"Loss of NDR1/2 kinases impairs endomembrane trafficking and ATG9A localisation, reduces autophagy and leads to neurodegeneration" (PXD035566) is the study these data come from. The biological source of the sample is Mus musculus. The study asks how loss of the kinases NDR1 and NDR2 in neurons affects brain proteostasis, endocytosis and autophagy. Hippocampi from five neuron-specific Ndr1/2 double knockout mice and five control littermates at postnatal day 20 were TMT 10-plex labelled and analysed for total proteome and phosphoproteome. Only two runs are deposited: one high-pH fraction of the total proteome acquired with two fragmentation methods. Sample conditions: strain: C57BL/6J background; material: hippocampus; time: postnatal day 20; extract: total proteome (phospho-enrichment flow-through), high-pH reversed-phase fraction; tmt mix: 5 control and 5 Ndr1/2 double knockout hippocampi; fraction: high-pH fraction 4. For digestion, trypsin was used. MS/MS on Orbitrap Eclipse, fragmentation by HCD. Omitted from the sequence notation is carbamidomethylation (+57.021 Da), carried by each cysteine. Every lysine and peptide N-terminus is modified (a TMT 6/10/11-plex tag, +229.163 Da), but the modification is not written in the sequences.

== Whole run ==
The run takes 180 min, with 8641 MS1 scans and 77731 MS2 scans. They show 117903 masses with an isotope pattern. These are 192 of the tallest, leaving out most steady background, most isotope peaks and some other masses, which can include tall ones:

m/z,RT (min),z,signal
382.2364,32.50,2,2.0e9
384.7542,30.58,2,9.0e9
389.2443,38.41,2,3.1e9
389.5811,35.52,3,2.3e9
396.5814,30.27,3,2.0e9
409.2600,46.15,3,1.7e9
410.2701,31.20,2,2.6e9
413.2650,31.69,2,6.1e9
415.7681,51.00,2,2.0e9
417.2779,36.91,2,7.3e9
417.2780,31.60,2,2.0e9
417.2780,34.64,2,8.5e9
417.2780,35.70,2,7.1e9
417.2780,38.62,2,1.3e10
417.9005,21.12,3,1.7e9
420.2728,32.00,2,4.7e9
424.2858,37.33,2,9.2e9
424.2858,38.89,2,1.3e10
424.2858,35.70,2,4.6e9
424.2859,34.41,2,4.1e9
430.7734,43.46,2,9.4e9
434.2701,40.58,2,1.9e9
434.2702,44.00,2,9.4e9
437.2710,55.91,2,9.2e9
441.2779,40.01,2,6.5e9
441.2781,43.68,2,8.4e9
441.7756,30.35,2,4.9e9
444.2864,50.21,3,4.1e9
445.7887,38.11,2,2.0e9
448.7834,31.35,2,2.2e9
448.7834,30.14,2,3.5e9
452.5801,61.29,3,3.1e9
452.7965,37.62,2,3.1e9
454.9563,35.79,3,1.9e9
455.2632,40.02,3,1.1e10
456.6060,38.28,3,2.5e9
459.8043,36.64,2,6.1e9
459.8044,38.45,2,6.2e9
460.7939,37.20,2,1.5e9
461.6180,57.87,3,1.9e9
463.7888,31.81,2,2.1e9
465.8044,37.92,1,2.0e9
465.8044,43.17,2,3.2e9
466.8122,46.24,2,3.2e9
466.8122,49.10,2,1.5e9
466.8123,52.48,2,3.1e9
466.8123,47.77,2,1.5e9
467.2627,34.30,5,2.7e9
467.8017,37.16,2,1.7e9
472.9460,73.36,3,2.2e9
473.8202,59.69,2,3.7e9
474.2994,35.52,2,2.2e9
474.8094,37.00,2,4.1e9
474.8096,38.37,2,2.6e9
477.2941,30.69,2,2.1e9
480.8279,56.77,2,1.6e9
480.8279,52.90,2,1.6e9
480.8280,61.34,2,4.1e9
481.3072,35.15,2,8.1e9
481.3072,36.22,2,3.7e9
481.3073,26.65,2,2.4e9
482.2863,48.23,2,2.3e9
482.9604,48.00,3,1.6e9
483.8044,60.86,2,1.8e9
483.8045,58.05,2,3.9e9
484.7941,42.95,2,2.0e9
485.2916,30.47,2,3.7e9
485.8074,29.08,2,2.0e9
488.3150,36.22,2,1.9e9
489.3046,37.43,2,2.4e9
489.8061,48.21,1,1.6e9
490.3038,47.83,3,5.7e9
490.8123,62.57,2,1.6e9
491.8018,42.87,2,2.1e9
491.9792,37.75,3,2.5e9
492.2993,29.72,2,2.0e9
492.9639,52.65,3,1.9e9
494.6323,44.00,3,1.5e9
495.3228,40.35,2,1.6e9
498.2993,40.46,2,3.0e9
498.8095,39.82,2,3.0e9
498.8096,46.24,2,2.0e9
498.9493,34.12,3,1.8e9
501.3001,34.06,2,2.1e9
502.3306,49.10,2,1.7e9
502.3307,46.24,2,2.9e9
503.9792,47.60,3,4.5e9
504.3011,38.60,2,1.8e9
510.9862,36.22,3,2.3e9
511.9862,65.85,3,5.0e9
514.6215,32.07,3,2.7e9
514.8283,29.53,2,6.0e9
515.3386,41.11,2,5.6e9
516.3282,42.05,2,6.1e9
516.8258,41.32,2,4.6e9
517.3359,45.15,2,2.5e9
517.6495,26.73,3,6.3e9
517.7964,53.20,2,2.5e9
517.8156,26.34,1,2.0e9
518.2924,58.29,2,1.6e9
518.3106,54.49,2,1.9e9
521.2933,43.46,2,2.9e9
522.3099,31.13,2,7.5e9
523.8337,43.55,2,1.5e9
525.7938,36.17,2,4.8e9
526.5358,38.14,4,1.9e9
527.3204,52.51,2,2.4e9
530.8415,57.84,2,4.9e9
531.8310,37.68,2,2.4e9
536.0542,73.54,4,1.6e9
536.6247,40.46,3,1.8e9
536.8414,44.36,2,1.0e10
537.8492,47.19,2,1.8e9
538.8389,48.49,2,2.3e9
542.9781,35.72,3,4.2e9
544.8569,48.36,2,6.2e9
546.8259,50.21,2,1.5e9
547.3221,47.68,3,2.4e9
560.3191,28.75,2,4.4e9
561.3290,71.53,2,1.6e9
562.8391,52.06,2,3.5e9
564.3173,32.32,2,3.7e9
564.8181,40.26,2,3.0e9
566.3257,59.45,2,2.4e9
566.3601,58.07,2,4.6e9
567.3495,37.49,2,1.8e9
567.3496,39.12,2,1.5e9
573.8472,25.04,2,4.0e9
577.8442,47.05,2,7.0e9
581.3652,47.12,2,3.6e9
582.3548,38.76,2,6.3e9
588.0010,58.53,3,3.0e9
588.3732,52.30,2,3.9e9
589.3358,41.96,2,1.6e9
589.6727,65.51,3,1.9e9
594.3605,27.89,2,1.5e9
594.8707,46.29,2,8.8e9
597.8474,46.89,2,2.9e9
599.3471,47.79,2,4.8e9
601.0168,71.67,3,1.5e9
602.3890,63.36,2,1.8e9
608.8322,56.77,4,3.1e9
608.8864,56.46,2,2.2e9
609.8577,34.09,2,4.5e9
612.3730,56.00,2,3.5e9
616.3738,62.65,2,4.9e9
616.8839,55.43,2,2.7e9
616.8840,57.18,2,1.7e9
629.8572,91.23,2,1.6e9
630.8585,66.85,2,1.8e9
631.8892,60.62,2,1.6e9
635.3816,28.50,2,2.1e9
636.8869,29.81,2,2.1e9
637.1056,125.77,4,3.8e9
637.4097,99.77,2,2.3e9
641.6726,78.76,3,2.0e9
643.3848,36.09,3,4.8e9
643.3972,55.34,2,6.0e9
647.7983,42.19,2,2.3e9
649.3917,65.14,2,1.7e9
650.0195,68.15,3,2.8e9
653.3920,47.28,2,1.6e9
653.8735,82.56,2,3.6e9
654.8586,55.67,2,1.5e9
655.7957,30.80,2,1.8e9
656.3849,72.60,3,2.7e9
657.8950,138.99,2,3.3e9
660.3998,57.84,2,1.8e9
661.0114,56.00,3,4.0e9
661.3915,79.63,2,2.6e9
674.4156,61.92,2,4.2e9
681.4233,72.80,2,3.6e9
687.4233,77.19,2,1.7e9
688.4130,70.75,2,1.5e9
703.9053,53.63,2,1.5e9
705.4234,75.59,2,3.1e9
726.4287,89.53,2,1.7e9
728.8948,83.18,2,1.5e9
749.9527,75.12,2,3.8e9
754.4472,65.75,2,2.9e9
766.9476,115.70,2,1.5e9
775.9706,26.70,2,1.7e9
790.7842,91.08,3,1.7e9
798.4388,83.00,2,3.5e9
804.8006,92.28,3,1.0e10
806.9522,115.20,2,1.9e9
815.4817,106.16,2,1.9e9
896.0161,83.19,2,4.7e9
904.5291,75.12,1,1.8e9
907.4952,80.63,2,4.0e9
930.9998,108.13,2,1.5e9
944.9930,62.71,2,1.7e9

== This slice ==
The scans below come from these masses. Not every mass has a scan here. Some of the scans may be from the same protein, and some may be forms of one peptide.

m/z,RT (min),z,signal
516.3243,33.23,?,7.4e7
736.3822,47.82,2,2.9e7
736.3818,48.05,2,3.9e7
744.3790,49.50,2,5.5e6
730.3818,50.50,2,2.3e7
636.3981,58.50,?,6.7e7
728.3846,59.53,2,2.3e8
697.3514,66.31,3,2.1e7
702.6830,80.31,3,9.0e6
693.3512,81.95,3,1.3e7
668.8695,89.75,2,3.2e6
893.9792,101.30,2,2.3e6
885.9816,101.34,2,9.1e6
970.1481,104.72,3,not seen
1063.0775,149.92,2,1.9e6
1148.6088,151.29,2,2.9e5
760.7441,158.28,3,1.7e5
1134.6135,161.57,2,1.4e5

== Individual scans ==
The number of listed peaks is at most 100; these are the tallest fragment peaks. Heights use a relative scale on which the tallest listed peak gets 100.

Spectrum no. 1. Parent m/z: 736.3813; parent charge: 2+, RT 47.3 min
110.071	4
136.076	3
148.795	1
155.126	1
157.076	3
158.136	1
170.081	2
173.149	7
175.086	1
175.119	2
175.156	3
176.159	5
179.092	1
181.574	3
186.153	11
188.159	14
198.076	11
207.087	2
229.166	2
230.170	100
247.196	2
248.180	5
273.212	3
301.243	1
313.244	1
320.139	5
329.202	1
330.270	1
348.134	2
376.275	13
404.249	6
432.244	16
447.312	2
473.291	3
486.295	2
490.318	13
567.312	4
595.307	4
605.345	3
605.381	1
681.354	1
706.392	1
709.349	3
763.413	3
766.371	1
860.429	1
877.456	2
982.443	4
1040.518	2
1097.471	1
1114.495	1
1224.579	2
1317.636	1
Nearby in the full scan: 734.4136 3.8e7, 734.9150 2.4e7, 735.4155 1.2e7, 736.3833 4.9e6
Candidate peptides:
* W[+15.9949]YNGTDNK, probability 0.90
Annotation: 230.170 tag ion, 432.244 b(1), 376.275 y(1), 490.318 y(2), 404.249 a(1), 567.312 a(2), 595.307 b(2), 982.443 b(6), 709.349 b(3), 763.413 y(5), 605.345 y(3), 136.076 Y immonium, 473.291 y(2)-NH3, 1040.518 y(7), 877.456 y(6), 766.371 b(4), 681.354 a(3), 706.392 y(4), 860.429 y(6)-NH3

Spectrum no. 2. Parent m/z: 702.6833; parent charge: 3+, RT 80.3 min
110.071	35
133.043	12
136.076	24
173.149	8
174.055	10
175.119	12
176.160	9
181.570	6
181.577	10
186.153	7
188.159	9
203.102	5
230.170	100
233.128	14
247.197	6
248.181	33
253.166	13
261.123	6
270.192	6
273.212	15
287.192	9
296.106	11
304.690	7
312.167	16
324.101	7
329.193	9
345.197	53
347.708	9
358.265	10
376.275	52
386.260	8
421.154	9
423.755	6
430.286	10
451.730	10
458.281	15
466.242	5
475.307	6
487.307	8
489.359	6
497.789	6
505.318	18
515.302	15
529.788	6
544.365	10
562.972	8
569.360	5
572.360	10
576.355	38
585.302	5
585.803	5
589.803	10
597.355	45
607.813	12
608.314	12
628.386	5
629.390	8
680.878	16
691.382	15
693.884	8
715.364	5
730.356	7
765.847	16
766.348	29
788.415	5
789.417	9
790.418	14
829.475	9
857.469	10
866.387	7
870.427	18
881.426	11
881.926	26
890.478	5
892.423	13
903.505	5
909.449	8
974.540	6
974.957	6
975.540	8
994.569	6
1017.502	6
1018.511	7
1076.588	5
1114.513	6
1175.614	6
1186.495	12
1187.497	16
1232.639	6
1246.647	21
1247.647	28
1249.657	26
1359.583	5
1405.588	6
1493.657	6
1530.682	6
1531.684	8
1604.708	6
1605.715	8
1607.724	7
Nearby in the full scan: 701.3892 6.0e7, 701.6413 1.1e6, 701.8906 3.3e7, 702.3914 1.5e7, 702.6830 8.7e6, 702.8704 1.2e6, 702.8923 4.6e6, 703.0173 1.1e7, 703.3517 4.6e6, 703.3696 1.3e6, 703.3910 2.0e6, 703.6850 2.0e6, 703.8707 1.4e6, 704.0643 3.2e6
Candidate peptides:
* DIRPYCYW[+31.9898]DAEK, probability 0.90
Annotation: 230.170 tag ion, 345.197 b(1), 376.275 y(1), 597.355 b(3)-NH3, 576.355 y(3), 766.348 b(9)++ 13C, 136.076 Y immonium, 505.318 y(2), 765.847 b(9)++, 458.281 b(2), 691.382 y(4), 892.423 y(5)-NH3, 253.166 y(2)++, 133.043 C(cam) immonium, 881.426 y(11)++, 857.469 b(5)-NH3, 430.286 a(2), 358.265 y(1)-H2O, 421.154 internal-PYC, 347.708 b(4)-NH3++, 487.307 y(2)-H2O, 909.449 y(5), 1531.684 b(9) 13C, 1530.682 b(9), 1017.502 b(6)-NH3

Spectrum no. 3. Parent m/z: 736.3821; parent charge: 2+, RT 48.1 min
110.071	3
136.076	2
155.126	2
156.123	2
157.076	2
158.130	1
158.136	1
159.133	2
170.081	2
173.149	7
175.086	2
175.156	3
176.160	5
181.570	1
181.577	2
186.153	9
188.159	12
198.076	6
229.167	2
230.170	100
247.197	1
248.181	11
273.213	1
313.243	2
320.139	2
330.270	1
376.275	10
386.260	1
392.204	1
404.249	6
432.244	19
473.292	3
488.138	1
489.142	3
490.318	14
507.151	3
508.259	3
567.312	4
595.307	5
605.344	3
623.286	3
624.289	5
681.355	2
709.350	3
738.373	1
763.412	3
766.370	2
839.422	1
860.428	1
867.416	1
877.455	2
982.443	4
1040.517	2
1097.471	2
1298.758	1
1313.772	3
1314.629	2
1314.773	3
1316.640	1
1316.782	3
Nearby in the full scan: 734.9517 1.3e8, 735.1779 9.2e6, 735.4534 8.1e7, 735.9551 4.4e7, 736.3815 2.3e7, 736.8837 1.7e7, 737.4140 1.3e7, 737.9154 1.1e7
The same precursor as scan 1. The peaks in common include that scan's b(4), b(6), y(1), y(2), y(3), y(5), y(6) and y(7).
Candidate peptides:
* W[+15.9949]YNGTDNK, probability 0.90
Annotation: 230.170 tag ion, 432.244 b(1), 490.318 y(2), 376.275 y(1), 404.249 a(1), 595.307 b(2), 567.312 a(2), 982.443 b(6), 763.412 y(5), 709.350 b(3), 473.292 y(2)-NH3, 605.344 y(3), 136.076 Y immonium, 681.355 a(3), 1040.517 y(7), 766.370 b(4), 877.455 y(6), 839.422 a(5), 860.428 y(6)-NH3, 867.416 b(5), 738.373 a(4)

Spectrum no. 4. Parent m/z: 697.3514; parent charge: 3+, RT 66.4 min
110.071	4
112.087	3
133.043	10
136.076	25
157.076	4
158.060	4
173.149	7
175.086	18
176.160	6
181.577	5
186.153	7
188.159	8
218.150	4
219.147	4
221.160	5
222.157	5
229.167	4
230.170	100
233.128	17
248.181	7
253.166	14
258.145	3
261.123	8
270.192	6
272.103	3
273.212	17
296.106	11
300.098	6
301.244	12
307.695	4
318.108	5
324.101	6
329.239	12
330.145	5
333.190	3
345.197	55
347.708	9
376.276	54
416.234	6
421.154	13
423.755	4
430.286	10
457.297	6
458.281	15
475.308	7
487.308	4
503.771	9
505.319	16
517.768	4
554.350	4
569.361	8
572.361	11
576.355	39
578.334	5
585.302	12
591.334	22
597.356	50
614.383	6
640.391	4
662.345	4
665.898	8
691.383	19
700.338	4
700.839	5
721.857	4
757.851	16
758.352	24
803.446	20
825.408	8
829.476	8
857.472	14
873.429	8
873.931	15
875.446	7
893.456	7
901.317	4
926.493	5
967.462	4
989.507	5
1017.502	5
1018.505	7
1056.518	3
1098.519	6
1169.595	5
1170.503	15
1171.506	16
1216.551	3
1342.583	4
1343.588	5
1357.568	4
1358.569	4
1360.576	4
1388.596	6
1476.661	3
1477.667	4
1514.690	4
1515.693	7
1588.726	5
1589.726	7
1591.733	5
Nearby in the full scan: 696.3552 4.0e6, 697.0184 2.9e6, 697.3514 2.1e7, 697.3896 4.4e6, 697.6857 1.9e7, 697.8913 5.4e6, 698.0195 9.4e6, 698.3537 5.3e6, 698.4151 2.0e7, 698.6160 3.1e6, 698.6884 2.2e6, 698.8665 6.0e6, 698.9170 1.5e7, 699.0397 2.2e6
Compared with scan 2, this peptide measures about 16.00 Da lighter. The peaks in common include scan 2's b(1), b(2), y(1), y(2), y(2)++, y(3) and y(4). Shifted by that mass, divided by the ion's charge: that scan's b(9) to 1514.690, b(9)++ to 757.851, y(5) to 893.456, y(11)++ to 873.429.
Candidate peptides:
* DIRPYCYW[+15.9949]DAEK, probability 0.90
Annotation: 230.170 tag ion, 345.197 b(1), 376.276 y(1), 597.356 b(3)-NH3, 576.355 y(3), 136.076 Y immonium, 758.352 b(9)++ 13C, 691.383 y(4), 757.851 b(9)++, 505.319 y(2), 458.281 b(2), 873.931 y(11)++ 13C, 253.166 y(2)++, 857.472 b(5)-NH3, 421.154 internal-PYC, 133.043 C(cam) immonium, 430.286 a(2), 347.708 b(4)-NH3++, 873.429 y(11)++, 893.456 y(5), 1515.693 b(9) 13C, 875.446 y(5)-H2O, 1018.505 b(6)-NH3 13C, 614.383 b(3), 1017.502 b(6)-NH3, 700.839 b(8)++ 13C, 307.695 b(3)++, 1477.667 y(9) 13C, 700.338 b(8)++, 1514.690 b(9), 517.768 b(6)++, 487.308 y(2)-H2O, 901.317 internal-PYCYW[+15.9949]D, 1476.661 y(9), 1216.551 y(7), 1056.518 y(6), 112.087 R-NH3 immonium

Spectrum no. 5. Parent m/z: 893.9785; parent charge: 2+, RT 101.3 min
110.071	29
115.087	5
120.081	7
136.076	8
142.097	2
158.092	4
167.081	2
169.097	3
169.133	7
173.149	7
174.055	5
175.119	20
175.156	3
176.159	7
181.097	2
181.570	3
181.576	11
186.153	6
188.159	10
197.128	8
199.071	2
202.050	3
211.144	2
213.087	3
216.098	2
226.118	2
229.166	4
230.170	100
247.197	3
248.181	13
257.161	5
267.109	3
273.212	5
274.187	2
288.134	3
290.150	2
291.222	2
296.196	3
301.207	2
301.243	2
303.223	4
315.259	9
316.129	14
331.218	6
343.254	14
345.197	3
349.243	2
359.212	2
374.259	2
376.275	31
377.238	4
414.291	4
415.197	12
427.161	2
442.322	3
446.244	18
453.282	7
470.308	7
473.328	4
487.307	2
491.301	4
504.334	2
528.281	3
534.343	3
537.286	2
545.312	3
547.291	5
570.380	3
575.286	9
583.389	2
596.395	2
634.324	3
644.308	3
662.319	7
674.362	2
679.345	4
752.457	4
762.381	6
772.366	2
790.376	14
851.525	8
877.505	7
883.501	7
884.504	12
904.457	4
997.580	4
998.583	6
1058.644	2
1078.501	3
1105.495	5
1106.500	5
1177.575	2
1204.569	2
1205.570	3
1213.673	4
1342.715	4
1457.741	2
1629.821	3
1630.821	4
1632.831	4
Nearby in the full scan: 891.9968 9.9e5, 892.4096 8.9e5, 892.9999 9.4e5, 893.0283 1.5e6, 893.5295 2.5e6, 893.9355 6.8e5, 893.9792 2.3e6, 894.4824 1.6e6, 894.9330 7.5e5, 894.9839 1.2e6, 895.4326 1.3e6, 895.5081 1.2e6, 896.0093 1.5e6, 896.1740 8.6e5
Candidate peptides:
* TDESQPW[+31.9898]VLPVVR, probability 0.90
Annotation: 230.170 tag ion, 175.119 y(1), 446.244 b(2), 790.376 b(5), 415.197 internal-PW[+31.9898]V, 575.286 b(3), 883.501 y(7)-NH3, 453.282 y(4)-NH3, 470.308 y(4), 662.319 b(4), 762.381 a(5), 331.218 b(1), 1106.500 b(7) 13C, 1105.495 b(7), 257.161 y(2)-NH3, 547.291 a(3), 158.092 y(1)-NH3, 303.223 a(1), 997.580 y(8), 296.196 internal-PVV, 634.324 a(4), 1205.570 b(8) 13C, 644.308 b(4)-H2O, 528.281 internal-PW[+31.9898]VL, 583.389 y(5), 274.187 y(2), 772.366 b(5)-H2O, 1204.569 b(8)

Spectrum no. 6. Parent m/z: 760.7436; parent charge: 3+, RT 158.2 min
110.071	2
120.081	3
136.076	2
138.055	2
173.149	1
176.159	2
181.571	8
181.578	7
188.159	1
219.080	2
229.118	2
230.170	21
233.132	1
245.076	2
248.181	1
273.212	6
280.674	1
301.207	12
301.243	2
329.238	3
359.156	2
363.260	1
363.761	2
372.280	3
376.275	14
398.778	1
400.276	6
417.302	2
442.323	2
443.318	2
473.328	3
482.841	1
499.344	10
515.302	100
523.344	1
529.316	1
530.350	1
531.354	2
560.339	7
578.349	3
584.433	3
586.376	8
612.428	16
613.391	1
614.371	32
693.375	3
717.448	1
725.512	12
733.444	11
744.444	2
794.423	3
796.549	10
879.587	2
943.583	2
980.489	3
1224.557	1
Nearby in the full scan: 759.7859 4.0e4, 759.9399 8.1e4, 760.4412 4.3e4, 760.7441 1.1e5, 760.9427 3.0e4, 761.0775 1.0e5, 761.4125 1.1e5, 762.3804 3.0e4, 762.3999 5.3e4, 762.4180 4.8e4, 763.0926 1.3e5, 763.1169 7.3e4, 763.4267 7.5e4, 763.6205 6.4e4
Candidate peptides:
* VLGILAM[+15.9949]IDEGETDW[+15.9949]K, probability 0.90
Annotation: 230.170 tag ion, 612.428 b(4), 376.275 y(1), 725.512 b(5), 796.549 b(6), 499.344 b(3), 560.339 y(2)-H2O, 329.238 b(1), 578.349 y(2), 584.433 a(4), 980.489 y(6), 794.423 y(4), 693.375 y(3), 301.243 a(1), 943.583 b(7), 442.323 b(2), 879.587 b(7)-CH4SO, 1224.557 y(8)

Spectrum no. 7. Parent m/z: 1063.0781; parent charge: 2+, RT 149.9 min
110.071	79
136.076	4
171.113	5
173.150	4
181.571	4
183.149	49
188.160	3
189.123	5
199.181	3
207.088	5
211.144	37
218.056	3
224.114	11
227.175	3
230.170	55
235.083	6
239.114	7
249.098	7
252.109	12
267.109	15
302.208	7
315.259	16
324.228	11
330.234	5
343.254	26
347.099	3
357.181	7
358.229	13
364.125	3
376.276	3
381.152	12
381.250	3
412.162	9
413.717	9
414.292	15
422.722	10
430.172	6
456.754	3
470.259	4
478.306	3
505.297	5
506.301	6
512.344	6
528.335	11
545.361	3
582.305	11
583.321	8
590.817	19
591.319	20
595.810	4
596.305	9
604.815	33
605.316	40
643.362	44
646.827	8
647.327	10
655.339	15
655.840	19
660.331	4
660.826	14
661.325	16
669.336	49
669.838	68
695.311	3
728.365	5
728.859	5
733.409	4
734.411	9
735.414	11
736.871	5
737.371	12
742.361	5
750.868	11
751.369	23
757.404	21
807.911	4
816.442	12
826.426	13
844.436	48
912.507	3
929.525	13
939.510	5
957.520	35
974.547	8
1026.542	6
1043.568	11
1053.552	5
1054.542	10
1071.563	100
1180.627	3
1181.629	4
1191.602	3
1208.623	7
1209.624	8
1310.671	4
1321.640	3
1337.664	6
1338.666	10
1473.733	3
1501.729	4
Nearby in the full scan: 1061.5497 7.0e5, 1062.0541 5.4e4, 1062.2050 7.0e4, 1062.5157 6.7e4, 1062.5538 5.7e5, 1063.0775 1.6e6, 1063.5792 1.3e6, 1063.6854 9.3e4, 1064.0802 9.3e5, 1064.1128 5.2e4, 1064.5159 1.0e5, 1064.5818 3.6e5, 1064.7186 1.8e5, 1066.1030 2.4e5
Candidate peptides:
* IANDNSLNHEYLPILGL, probability 0.99
Annotation: 1071.563 b(8), 110.071 H immonium, 669.838 b(10)++ 13C, 230.170 tag ion, 669.336 b(10)++, 183.149 internal-LP-CO, 844.436 b(6), 643.362 b(4), 605.316 b(9)++ 13C, 211.144 internal-LP, 957.520 b(7), 604.815 b(9)++, 343.254 b(1), 757.404 b(5), 661.325 b(10)-NH3++ 13C, 315.259 a(1), 267.109 internal-HE, 414.292 b(2), 660.826 b(10)-NH3++, 929.525 a(7), 826.426 b(6)-H2O, 816.442 a(6), 252.109 internal-NH, 381.152 internal-NHE, 224.114 internal-NH-CO, 1043.568 a(8), 750.868 b(11)++, 324.228 internal-LPI, 528.335 b(3), 1054.542 b(8)-NH3, 1338.666 b(10) 13C, 412.162 internal-HEY-H2O, 596.305 b(9)-NH3++, 1209.624 b(9) 13C, 1208.623 b(9), 302.208 y(3), 239.114 internal-HE-CO, 249.098 internal-HE-H2O, 1337.664 b(10), 512.344 y(5), 430.172 internal-HEY, 189.123 y(2), 742.361 b(11)-NH3++, 939.510 b(7)-H2O, 1053.552 b(8)-H2O, 171.113 y(2)-H2O, 136.076 Y immonium, 1181.629 a(9) 13C, 660.331 b(10)-H2O++, 595.810 b(9)-H2O++, 1191.602 b(9)-NH3, 1180.627 a(9), 381.250 internal-PILG, 199.181 internal-IL-CO, 227.175 internal-IL

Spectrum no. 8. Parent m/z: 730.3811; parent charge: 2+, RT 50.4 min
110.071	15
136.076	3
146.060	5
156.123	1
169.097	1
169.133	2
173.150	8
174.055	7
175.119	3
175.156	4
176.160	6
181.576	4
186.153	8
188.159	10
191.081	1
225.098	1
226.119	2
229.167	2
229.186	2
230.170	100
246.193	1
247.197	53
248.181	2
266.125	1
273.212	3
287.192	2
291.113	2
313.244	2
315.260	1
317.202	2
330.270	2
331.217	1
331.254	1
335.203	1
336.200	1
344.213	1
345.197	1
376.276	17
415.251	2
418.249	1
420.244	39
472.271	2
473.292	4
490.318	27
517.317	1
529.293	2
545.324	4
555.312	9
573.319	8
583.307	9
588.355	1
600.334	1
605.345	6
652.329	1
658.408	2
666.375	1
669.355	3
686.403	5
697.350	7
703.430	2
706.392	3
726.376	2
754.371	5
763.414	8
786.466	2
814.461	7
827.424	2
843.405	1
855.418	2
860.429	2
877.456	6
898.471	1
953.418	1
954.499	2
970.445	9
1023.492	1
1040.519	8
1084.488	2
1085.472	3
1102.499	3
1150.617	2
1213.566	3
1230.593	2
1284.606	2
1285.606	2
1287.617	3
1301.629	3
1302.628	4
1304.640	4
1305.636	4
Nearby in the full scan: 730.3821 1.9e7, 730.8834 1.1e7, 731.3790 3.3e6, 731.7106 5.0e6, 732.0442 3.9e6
Relative to scan 1, the neutral mass is about 12.00 Da lighter. Recurring here: scan 1's y(1), y(2), y(3), y(4), y(5), y(6) and y(7). Shifted by that mass: scan 1's b(1) to 420.244, b(2) to 583.307, b(3) to 697.350, b(4) to 754.371, b(6) to 970.445.
Candidate peptides:
* W[+3.9949]YNGTDNK, probability 0.90
Annotation: 230.170 tag ion, 420.244 b(1), 490.318 y(2), 376.276 y(1), 583.307 b(2), 555.312 a(2), 970.445 b(6), 763.414 y(5), 1040.519 y(7), 697.350 b(3), 605.345 y(3), 877.456 y(6), 754.371 b(4), 473.292 y(2)-NH3, 706.392 y(4), 136.076 Y immonium, 669.355 a(3), 827.424 a(5), 860.429 y(6)-NH3, 855.418 b(5), 1084.488 b(7), 726.376 a(4), 1023.492 y(7)-NH3, 953.418 b(6)-NH3

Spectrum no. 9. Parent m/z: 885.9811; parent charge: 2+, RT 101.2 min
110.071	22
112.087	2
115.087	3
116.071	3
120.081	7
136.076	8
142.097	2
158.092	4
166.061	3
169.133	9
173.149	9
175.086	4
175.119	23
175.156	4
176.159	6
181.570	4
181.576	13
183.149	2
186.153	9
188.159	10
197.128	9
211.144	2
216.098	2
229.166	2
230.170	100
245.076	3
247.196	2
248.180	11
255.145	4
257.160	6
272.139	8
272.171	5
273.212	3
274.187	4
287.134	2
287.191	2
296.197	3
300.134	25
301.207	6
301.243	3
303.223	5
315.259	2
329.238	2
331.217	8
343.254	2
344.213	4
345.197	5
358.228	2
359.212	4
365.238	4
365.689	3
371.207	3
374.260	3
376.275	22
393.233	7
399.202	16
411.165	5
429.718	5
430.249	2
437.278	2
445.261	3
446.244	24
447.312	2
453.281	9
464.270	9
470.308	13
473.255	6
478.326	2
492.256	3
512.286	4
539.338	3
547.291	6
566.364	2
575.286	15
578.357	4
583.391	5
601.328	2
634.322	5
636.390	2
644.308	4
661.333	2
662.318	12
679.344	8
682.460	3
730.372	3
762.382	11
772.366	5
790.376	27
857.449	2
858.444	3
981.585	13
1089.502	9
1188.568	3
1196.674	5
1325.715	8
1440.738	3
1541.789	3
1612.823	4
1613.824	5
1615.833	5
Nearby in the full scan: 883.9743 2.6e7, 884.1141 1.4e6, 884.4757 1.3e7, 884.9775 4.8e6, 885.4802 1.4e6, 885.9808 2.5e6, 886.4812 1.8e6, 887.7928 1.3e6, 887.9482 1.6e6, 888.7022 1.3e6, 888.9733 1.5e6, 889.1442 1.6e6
Compared with scan 5, the neutral mass is about 15.99 Da lighter. The peaks in common include that scan's b(2), b(3), b(4), b(5), y(1), y(2), y(4) and y(5). Moved by the same mass: scan 5's b(7) to 1089.502, b(8) to 1188.568, y(8) to 981.585.
Candidate peptides:
* TDESQPW[+15.9949]VLPVVR, probability 0.70
* TDESQP[+15.9949]WVLPVVR, probability 0.05
Positional isomers that this scan does not fully resolve.
Annotation (first sequence): 230.170 tag ion, 790.376 b(5), 446.244 b(2), 175.119 y(1), 399.202 internal-PW[+15.9949]V, 575.286 b(3), 981.585 y(8), 470.308 y(4), 662.318 b(4), 762.382 a(5), 453.281 y(4)-NH3, 1089.502 b(7), 1325.715 y(11), 331.217 b(1), 547.291 a(3), 257.160 y(2)-NH3, 1196.674 y(10), 583.391 y(5), 772.366 b(5)-H2O, 634.322 a(4), 303.223 a(1), 644.308 b(4)-H2O, 158.092 y(1)-NH3, 274.187 y(2), 512.286 internal-PW[+15.9949]VL, 296.197 internal-PVV, 1188.568 b(8), 1440.738 y(12), 682.460 y(6), 566.364 y(5)-NH3, 112.087 R-NH3 immonium

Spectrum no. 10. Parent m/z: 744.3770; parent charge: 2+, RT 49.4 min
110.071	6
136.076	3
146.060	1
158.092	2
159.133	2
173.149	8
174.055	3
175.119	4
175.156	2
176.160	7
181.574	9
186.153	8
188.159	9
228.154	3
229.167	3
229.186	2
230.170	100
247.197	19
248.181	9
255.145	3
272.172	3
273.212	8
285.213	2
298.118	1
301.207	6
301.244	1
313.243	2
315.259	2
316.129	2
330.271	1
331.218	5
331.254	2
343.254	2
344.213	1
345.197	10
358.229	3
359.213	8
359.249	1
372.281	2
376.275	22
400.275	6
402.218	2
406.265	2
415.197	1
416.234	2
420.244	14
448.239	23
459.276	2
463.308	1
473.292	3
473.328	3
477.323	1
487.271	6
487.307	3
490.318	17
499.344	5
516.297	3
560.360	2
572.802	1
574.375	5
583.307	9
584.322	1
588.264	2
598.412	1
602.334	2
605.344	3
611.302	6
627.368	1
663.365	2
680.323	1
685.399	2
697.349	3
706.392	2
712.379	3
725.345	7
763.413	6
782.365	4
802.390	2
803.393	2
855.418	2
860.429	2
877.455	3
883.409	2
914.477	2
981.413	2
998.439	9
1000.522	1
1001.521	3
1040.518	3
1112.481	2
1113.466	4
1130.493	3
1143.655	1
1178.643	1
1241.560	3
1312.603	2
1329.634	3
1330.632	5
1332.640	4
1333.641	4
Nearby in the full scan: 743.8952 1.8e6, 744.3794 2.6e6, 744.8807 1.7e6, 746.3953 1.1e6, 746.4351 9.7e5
Relative to scan 3, the neutral mass is about 15.99 Da heavier. Shared peaks include that scan's y(1), y(2), y(3), y(5), y(6) and y(7). Shifted by that mass: that scan's b(1) to 448.239, b(2) to 611.302, b(3) to 725.345, b(4) to 782.365, b(5) to 883.409.
Candidate peptides:
* W[+31.9898]YNGTDNK, probability 0.90
Annotation: 230.170 tag ion, 448.239 b(1), 376.275 y(1), 490.318 y(2), 420.244 a(1), 583.307 a(2), 998.439 b(6), 725.345 b(3), 611.302 b(2), 763.413 y(5), 782.365 b(4), 136.076 Y immonium, 1040.518 y(7), 605.344 y(3), 473.292 y(2)-NH3, 697.349 a(3), 877.455 y(6), 1112.481 b(7), 855.418 a(5), 981.413 b(6)-NH3, 706.392 y(4), 860.429 y(6)-NH3, 883.409 b(5), 359.249 y(1)-NH3

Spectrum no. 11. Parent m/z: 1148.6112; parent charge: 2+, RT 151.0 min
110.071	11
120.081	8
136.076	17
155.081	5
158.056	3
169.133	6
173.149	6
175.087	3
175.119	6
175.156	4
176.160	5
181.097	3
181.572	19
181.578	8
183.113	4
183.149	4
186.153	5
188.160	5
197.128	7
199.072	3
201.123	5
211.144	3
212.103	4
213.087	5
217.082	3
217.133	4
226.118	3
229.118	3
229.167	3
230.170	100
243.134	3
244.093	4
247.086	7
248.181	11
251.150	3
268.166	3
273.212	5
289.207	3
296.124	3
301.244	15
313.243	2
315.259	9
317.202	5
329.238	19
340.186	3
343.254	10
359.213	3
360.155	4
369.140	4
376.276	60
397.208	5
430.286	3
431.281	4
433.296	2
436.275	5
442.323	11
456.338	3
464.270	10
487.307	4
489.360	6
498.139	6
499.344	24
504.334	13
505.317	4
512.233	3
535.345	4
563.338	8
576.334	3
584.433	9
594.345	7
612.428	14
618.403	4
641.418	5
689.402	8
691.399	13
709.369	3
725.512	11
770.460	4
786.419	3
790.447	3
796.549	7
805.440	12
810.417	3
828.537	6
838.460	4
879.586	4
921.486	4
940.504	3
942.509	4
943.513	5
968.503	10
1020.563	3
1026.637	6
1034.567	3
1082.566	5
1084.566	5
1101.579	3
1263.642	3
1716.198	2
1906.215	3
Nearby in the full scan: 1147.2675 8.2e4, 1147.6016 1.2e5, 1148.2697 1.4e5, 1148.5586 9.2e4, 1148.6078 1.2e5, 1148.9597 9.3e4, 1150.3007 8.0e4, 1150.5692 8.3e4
Relative to scan 6, this peptide measures about 16.00 Da heavier. Recurring here: scan 6's b(1), b(2), b(3), b(4), b(5), b(6) and y(1). Shifted by that mass: that scan's y(2) to 594.345, y(3) to 709.369, y(4) to 810.417.
Candidate peptides:
* VLGILAM[+15.9949]IDEGETDW[+31.9898]K, probability 0.90
Annotation: 230.170 tag ion, 376.276 y(1), 499.344 b(3), 329.238 b(1), 301.244 a(1), 612.428 b(4), 442.323 b(2), 725.512 b(5), 584.433 a(4), 594.345 y(2), 796.549 b(6), 879.586 b(7)-CH4SO, 810.417 y(4), 576.334 y(2)-H2O, 709.369 y(3)

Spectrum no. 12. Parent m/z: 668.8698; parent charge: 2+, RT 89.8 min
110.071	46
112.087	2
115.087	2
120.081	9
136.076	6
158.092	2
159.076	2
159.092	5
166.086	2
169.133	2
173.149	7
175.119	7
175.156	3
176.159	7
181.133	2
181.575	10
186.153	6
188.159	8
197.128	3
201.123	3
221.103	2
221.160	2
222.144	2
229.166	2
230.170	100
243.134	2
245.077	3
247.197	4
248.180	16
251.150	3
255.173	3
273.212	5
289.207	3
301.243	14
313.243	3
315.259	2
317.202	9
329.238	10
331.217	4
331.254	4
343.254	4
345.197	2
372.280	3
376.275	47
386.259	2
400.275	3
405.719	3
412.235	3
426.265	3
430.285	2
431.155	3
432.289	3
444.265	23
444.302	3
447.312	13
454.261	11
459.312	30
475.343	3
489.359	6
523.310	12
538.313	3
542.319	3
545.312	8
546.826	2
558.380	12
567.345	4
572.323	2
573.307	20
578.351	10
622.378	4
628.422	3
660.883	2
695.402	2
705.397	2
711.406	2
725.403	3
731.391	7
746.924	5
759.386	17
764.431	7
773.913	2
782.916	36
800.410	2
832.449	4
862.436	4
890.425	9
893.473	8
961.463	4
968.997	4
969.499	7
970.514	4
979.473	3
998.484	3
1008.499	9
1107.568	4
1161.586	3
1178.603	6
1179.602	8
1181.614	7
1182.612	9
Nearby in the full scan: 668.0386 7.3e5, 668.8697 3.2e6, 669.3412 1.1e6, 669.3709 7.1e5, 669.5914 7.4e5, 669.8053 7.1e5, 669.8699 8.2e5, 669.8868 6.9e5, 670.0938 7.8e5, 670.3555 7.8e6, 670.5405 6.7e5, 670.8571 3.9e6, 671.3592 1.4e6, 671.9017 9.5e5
Candidate peptides:
* VDEWMAK, probability 0.99
Annotation: 230.170 tag ion, 376.275 y(1), 444.265 b(2), 573.307 b(3), 759.386 b(4), 301.243 a(1), 447.312 y(2), 578.351 y(3), 329.238 b(1), 890.425 b(5), 1008.499 y(6), 545.312 a(3), 893.473 y(5), 764.431 y(4), 731.391 a(4), 159.092 W immonium, 961.463 b(6), 862.436 a(5), 431.155 internal-DEW, 430.285 y(2)-NH3

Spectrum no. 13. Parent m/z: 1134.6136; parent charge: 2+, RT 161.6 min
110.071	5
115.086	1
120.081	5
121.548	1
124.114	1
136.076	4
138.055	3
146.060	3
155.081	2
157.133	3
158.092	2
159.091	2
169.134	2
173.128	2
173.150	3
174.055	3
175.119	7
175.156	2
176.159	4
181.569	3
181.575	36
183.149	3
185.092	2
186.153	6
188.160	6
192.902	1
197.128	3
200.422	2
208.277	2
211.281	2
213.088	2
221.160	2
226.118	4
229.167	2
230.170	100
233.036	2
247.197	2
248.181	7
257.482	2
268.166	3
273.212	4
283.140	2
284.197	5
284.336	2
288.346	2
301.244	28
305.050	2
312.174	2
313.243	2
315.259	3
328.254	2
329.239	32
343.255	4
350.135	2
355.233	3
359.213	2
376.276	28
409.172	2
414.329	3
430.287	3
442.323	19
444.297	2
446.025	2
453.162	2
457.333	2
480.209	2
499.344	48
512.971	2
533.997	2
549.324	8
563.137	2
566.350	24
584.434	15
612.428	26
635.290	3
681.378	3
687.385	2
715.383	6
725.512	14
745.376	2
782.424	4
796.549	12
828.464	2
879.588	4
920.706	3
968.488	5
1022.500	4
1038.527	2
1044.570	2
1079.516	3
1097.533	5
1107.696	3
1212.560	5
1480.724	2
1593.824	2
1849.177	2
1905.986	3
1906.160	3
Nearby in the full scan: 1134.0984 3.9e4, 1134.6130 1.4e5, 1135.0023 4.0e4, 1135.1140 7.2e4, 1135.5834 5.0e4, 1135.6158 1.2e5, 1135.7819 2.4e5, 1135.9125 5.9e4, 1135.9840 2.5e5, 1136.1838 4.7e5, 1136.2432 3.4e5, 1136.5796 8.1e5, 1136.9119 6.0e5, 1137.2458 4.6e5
Against scan 6, the neutral mass is about 12.00 Da lighter. Recurring here: scan 6's b(1), b(2), b(3), b(4), b(5), b(6) and y(1). Moved by the same mass: that scan's y(2) to 566.350, y(3) to 681.378, y(4) to 782.424, y(6) to 968.488, y(8) to 1212.560.
Candidate peptides:
* VLGILAM[+15.9949]IDEGETDW[+3.9949]K, probability 0.90
Annotation: 230.170 tag ion, 499.344 b(3), 329.239 b(1), 301.244 a(1), 376.276 y(1), 612.428 b(4), 566.350 y(2), 442.323 b(2), 584.434 a(4), 725.512 b(5), 796.549 b(6), 549.324 y(2)-NH3, 968.488 y(6), 1097.533 y(7), 1212.560 y(8), 284.197 internal-LGI, 879.588 b(7)-CH4SO, 782.424 y(4), 1079.516 y(7)-H2O, 355.233 internal-GILA, 681.378 y(3), 414.329 a(2), 1107.696 b(9)-CH4SO, 159.091 W immonium

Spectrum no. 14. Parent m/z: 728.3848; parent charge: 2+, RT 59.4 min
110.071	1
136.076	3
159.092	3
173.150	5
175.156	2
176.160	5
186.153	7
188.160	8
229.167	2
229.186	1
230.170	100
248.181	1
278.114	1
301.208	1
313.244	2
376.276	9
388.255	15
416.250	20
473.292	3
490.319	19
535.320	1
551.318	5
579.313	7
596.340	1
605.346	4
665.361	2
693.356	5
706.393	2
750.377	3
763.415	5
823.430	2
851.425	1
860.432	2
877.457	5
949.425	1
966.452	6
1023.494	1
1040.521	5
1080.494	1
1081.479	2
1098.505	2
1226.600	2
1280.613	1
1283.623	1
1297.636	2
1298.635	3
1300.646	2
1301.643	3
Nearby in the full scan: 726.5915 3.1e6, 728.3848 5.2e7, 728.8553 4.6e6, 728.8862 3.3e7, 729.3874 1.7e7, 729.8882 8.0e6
Relative to scan 8, this peptide measures about 3.99 Da lighter. Shared peaks include that scan's y(1), y(2), y(3), y(4), y(5), y(6) and y(7). Shifted by that mass: that scan's b(1) to 416.250, b(2) to 579.313, b(3) to 693.356, b(4) to 750.377, b(5) to 851.425.
Candidate peptides:
* WYNGTDNK, probability 0.99
Annotation: 230.170 tag ion, 416.250 b(1), 490.319 y(2), 388.255 a(1), 376.276 y(1), 579.313 b(2), 966.452 b(6), 763.415 y(5), 693.356 b(3), 1040.521 y(7), 551.318 a(2), 877.457 y(6), 605.346 y(3), 473.292 y(2)-NH3, 136.076 Y immonium, 159.092 W immonium, 750.377 b(4), 665.361 a(3), 706.393 y(4), 860.432 y(6)-NH3, 823.430 a(5), 851.425 b(5), 1080.494 b(7), 949.425 b(6)-NH3, 1023.494 y(7)-NH3, 278.114 internal-YN

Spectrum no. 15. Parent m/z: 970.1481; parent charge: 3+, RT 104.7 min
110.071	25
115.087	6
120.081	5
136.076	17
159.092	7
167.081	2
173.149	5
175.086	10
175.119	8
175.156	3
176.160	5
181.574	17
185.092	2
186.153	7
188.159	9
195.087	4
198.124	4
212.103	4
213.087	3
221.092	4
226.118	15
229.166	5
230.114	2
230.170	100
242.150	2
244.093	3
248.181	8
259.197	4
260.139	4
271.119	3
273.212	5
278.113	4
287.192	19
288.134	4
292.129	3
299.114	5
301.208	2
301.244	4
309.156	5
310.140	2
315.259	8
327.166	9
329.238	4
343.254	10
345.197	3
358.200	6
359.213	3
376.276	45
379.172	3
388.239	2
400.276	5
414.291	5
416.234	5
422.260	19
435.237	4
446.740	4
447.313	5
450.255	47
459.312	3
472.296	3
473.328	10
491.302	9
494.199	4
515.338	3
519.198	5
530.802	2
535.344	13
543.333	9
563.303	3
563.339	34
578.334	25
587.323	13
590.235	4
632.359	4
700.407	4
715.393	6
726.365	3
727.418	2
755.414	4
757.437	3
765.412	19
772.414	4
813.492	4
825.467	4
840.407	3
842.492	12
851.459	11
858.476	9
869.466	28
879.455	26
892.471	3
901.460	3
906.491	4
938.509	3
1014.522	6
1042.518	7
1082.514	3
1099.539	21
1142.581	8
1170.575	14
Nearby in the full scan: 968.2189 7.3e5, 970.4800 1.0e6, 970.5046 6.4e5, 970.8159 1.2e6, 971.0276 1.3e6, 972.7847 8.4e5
Candidate peptides:
* GYIW[+15.9949]NYGAIPQTWEDPGHSDK, probability 0.90
Annotation: 230.170 tag ion, 450.255 b(2), 376.276 y(1), 563.339 b(3), 869.466 y(6), 879.455 b(5), 110.071 H immonium, 578.334 y(3), 1099.539 b(7), 765.412 b(4), 287.192 b(1), 422.260 a(2), 136.076 Y immonium, 226.118 internal-PQ, 1170.575 b(8), 535.344 a(3), 851.459 y(6)-H2O, 327.166 internal-PQT, 491.302 y(2), 1142.581 a(8), 1042.518 b(6), 159.092 W immonium, 715.393 y(4), 1014.522 a(6), 358.200 y(4)++, 309.156 internal-PQT-H2O, 494.199 internal-PGHSD, 212.103 internal-QT-H2O, 435.237 y(6)++, 259.197 a(1), 198.124 internal-PQ-CO, 772.414 y(5), 278.113 internal-NY, 288.134 internal-TW, 221.092 internal-YG, 260.139 internal-TW-CO, 195.087 internal-GH, 1082.514 b(7)-NH3, 379.172 internal-PGHS, 213.087 internal-DP, 292.129 internal-YGA, 230.114 internal-QT, 242.150 internal-GAI, 185.092 internal-DP-CO

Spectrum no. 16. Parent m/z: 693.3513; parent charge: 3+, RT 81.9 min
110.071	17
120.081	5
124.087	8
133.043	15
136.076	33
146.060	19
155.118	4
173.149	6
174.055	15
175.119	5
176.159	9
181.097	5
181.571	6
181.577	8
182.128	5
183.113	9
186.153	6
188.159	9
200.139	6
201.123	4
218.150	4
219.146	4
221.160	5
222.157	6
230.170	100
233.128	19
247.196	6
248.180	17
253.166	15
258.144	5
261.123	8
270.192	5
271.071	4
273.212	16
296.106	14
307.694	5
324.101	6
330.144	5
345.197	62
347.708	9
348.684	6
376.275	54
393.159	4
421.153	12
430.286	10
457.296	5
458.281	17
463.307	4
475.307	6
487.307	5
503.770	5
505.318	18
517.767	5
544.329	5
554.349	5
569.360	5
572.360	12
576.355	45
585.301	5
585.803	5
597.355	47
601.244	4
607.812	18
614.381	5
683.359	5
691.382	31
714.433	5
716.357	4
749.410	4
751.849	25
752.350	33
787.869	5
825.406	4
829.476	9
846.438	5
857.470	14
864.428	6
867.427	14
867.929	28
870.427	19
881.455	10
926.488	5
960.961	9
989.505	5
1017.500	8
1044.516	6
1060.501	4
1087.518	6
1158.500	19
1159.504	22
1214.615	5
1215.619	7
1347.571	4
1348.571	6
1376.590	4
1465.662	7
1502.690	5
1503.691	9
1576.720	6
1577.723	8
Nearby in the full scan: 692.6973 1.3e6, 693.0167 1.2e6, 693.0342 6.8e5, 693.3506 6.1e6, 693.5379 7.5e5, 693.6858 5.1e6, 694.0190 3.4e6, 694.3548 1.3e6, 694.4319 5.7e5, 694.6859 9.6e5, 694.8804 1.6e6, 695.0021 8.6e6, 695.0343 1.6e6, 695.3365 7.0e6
Relative to scan 4, this peptide measures about 12.00 Da lighter. The peaks in common include that scan's b(3), b(3)++, b(6)++, y(1), y(2), y(2)++, y(3) and y(4). Moved by the same mass, divided by the ion's charge: scan 4's b(9) to 1502.690, b(9)++ to 751.849, y(5) to 881.455, y(6) to 1044.516, y(11)++ to 867.427.
Candidate peptides:
* DIRPYCYW[+3.9949]DAEK, probability 0.90
Annotation: 230.170 tag ion, 345.197 b(1), 376.275 y(1), 597.355 b(3)-NH3, 576.355 y(3), 752.350 b(9)++ 13C, 136.076 Y immonium, 691.382 y(4), 867.929 y(11)++ 13C, 751.849 b(9)++, 505.318 y(2), 458.281 b(2), 133.043 C(cam) immonium, 253.166 y(2)++, 857.470 b(5)-NH3, 867.427 y(11)++, 421.153 internal-PYC, 881.455 y(5), 430.286 a(2), 1503.691 b(9) 13C, 347.708 b(4)-NH3++, 1017.500 b(6)-NH3, 1044.516 y(6), 864.428 y(5)-NH3, 614.381 b(3), 1502.690 b(9), 307.694 b(3)++, 487.307 y(2)-H2O, 517.767 b(6)++

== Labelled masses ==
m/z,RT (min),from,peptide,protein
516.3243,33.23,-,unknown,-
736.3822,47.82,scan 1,W[+15.9949]YNGTDNK,Got1
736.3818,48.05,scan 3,W[+15.9949]YNGTDNK,Got1
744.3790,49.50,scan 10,W[+31.9898]YNGTDNK,Got1
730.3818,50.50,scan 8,W[+3.9949]YNGTDNK,Got1
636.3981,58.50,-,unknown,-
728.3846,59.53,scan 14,WYNGTDNK,Got1
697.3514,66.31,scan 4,DIRPYCYW[+15.9949]DAEK,Got1
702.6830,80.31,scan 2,DIRPYCYW[+31.9898]DAEK,Got1
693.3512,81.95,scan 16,DIRPYCYW[+3.9949]DAEK,Got1
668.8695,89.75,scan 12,VDEWMAK,Eri3
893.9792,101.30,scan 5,TDESQPW[+31.9898]VLPVVR,Got1
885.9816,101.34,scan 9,TDESQPW[+15.9949]VLPVVR (uncertain),"Got1, if the peptide is right"
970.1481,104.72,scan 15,GYIW[+15.9949]NYGAIPQTWEDPGHSDK,Ppa1
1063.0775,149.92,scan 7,IANDNSLNHEYLPILGL,Got1
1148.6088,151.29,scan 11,VLGILAM[+15.9949]IDEGETDW[+31.9898]K,Ppa1
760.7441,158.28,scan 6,VLGILAM[+15.9949]IDEGETDW[+15.9949]K,Ppa1
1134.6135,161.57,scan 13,VLGILAM[+15.9949]IDEGETDW[+3.9949]K,Ppa1

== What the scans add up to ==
- Scans 1, 2, 3, 4, 5, 7, 8, 10, 14 and 16: 4 peptides of Aspartate aminotransferase, cytoplasmic (Got1, P05201). These scans cover residues 43-55, 61-77, 123-130 and 155-166 of its 413 residues. Scan 9 may belong here too.
- Scans 6, 11, 13 and 15: 2 peptides of Inorganic pyrophosphatase (Ppa1, Q9D819). These scans cover residues 89-109 and 140-155 of its 289 residues.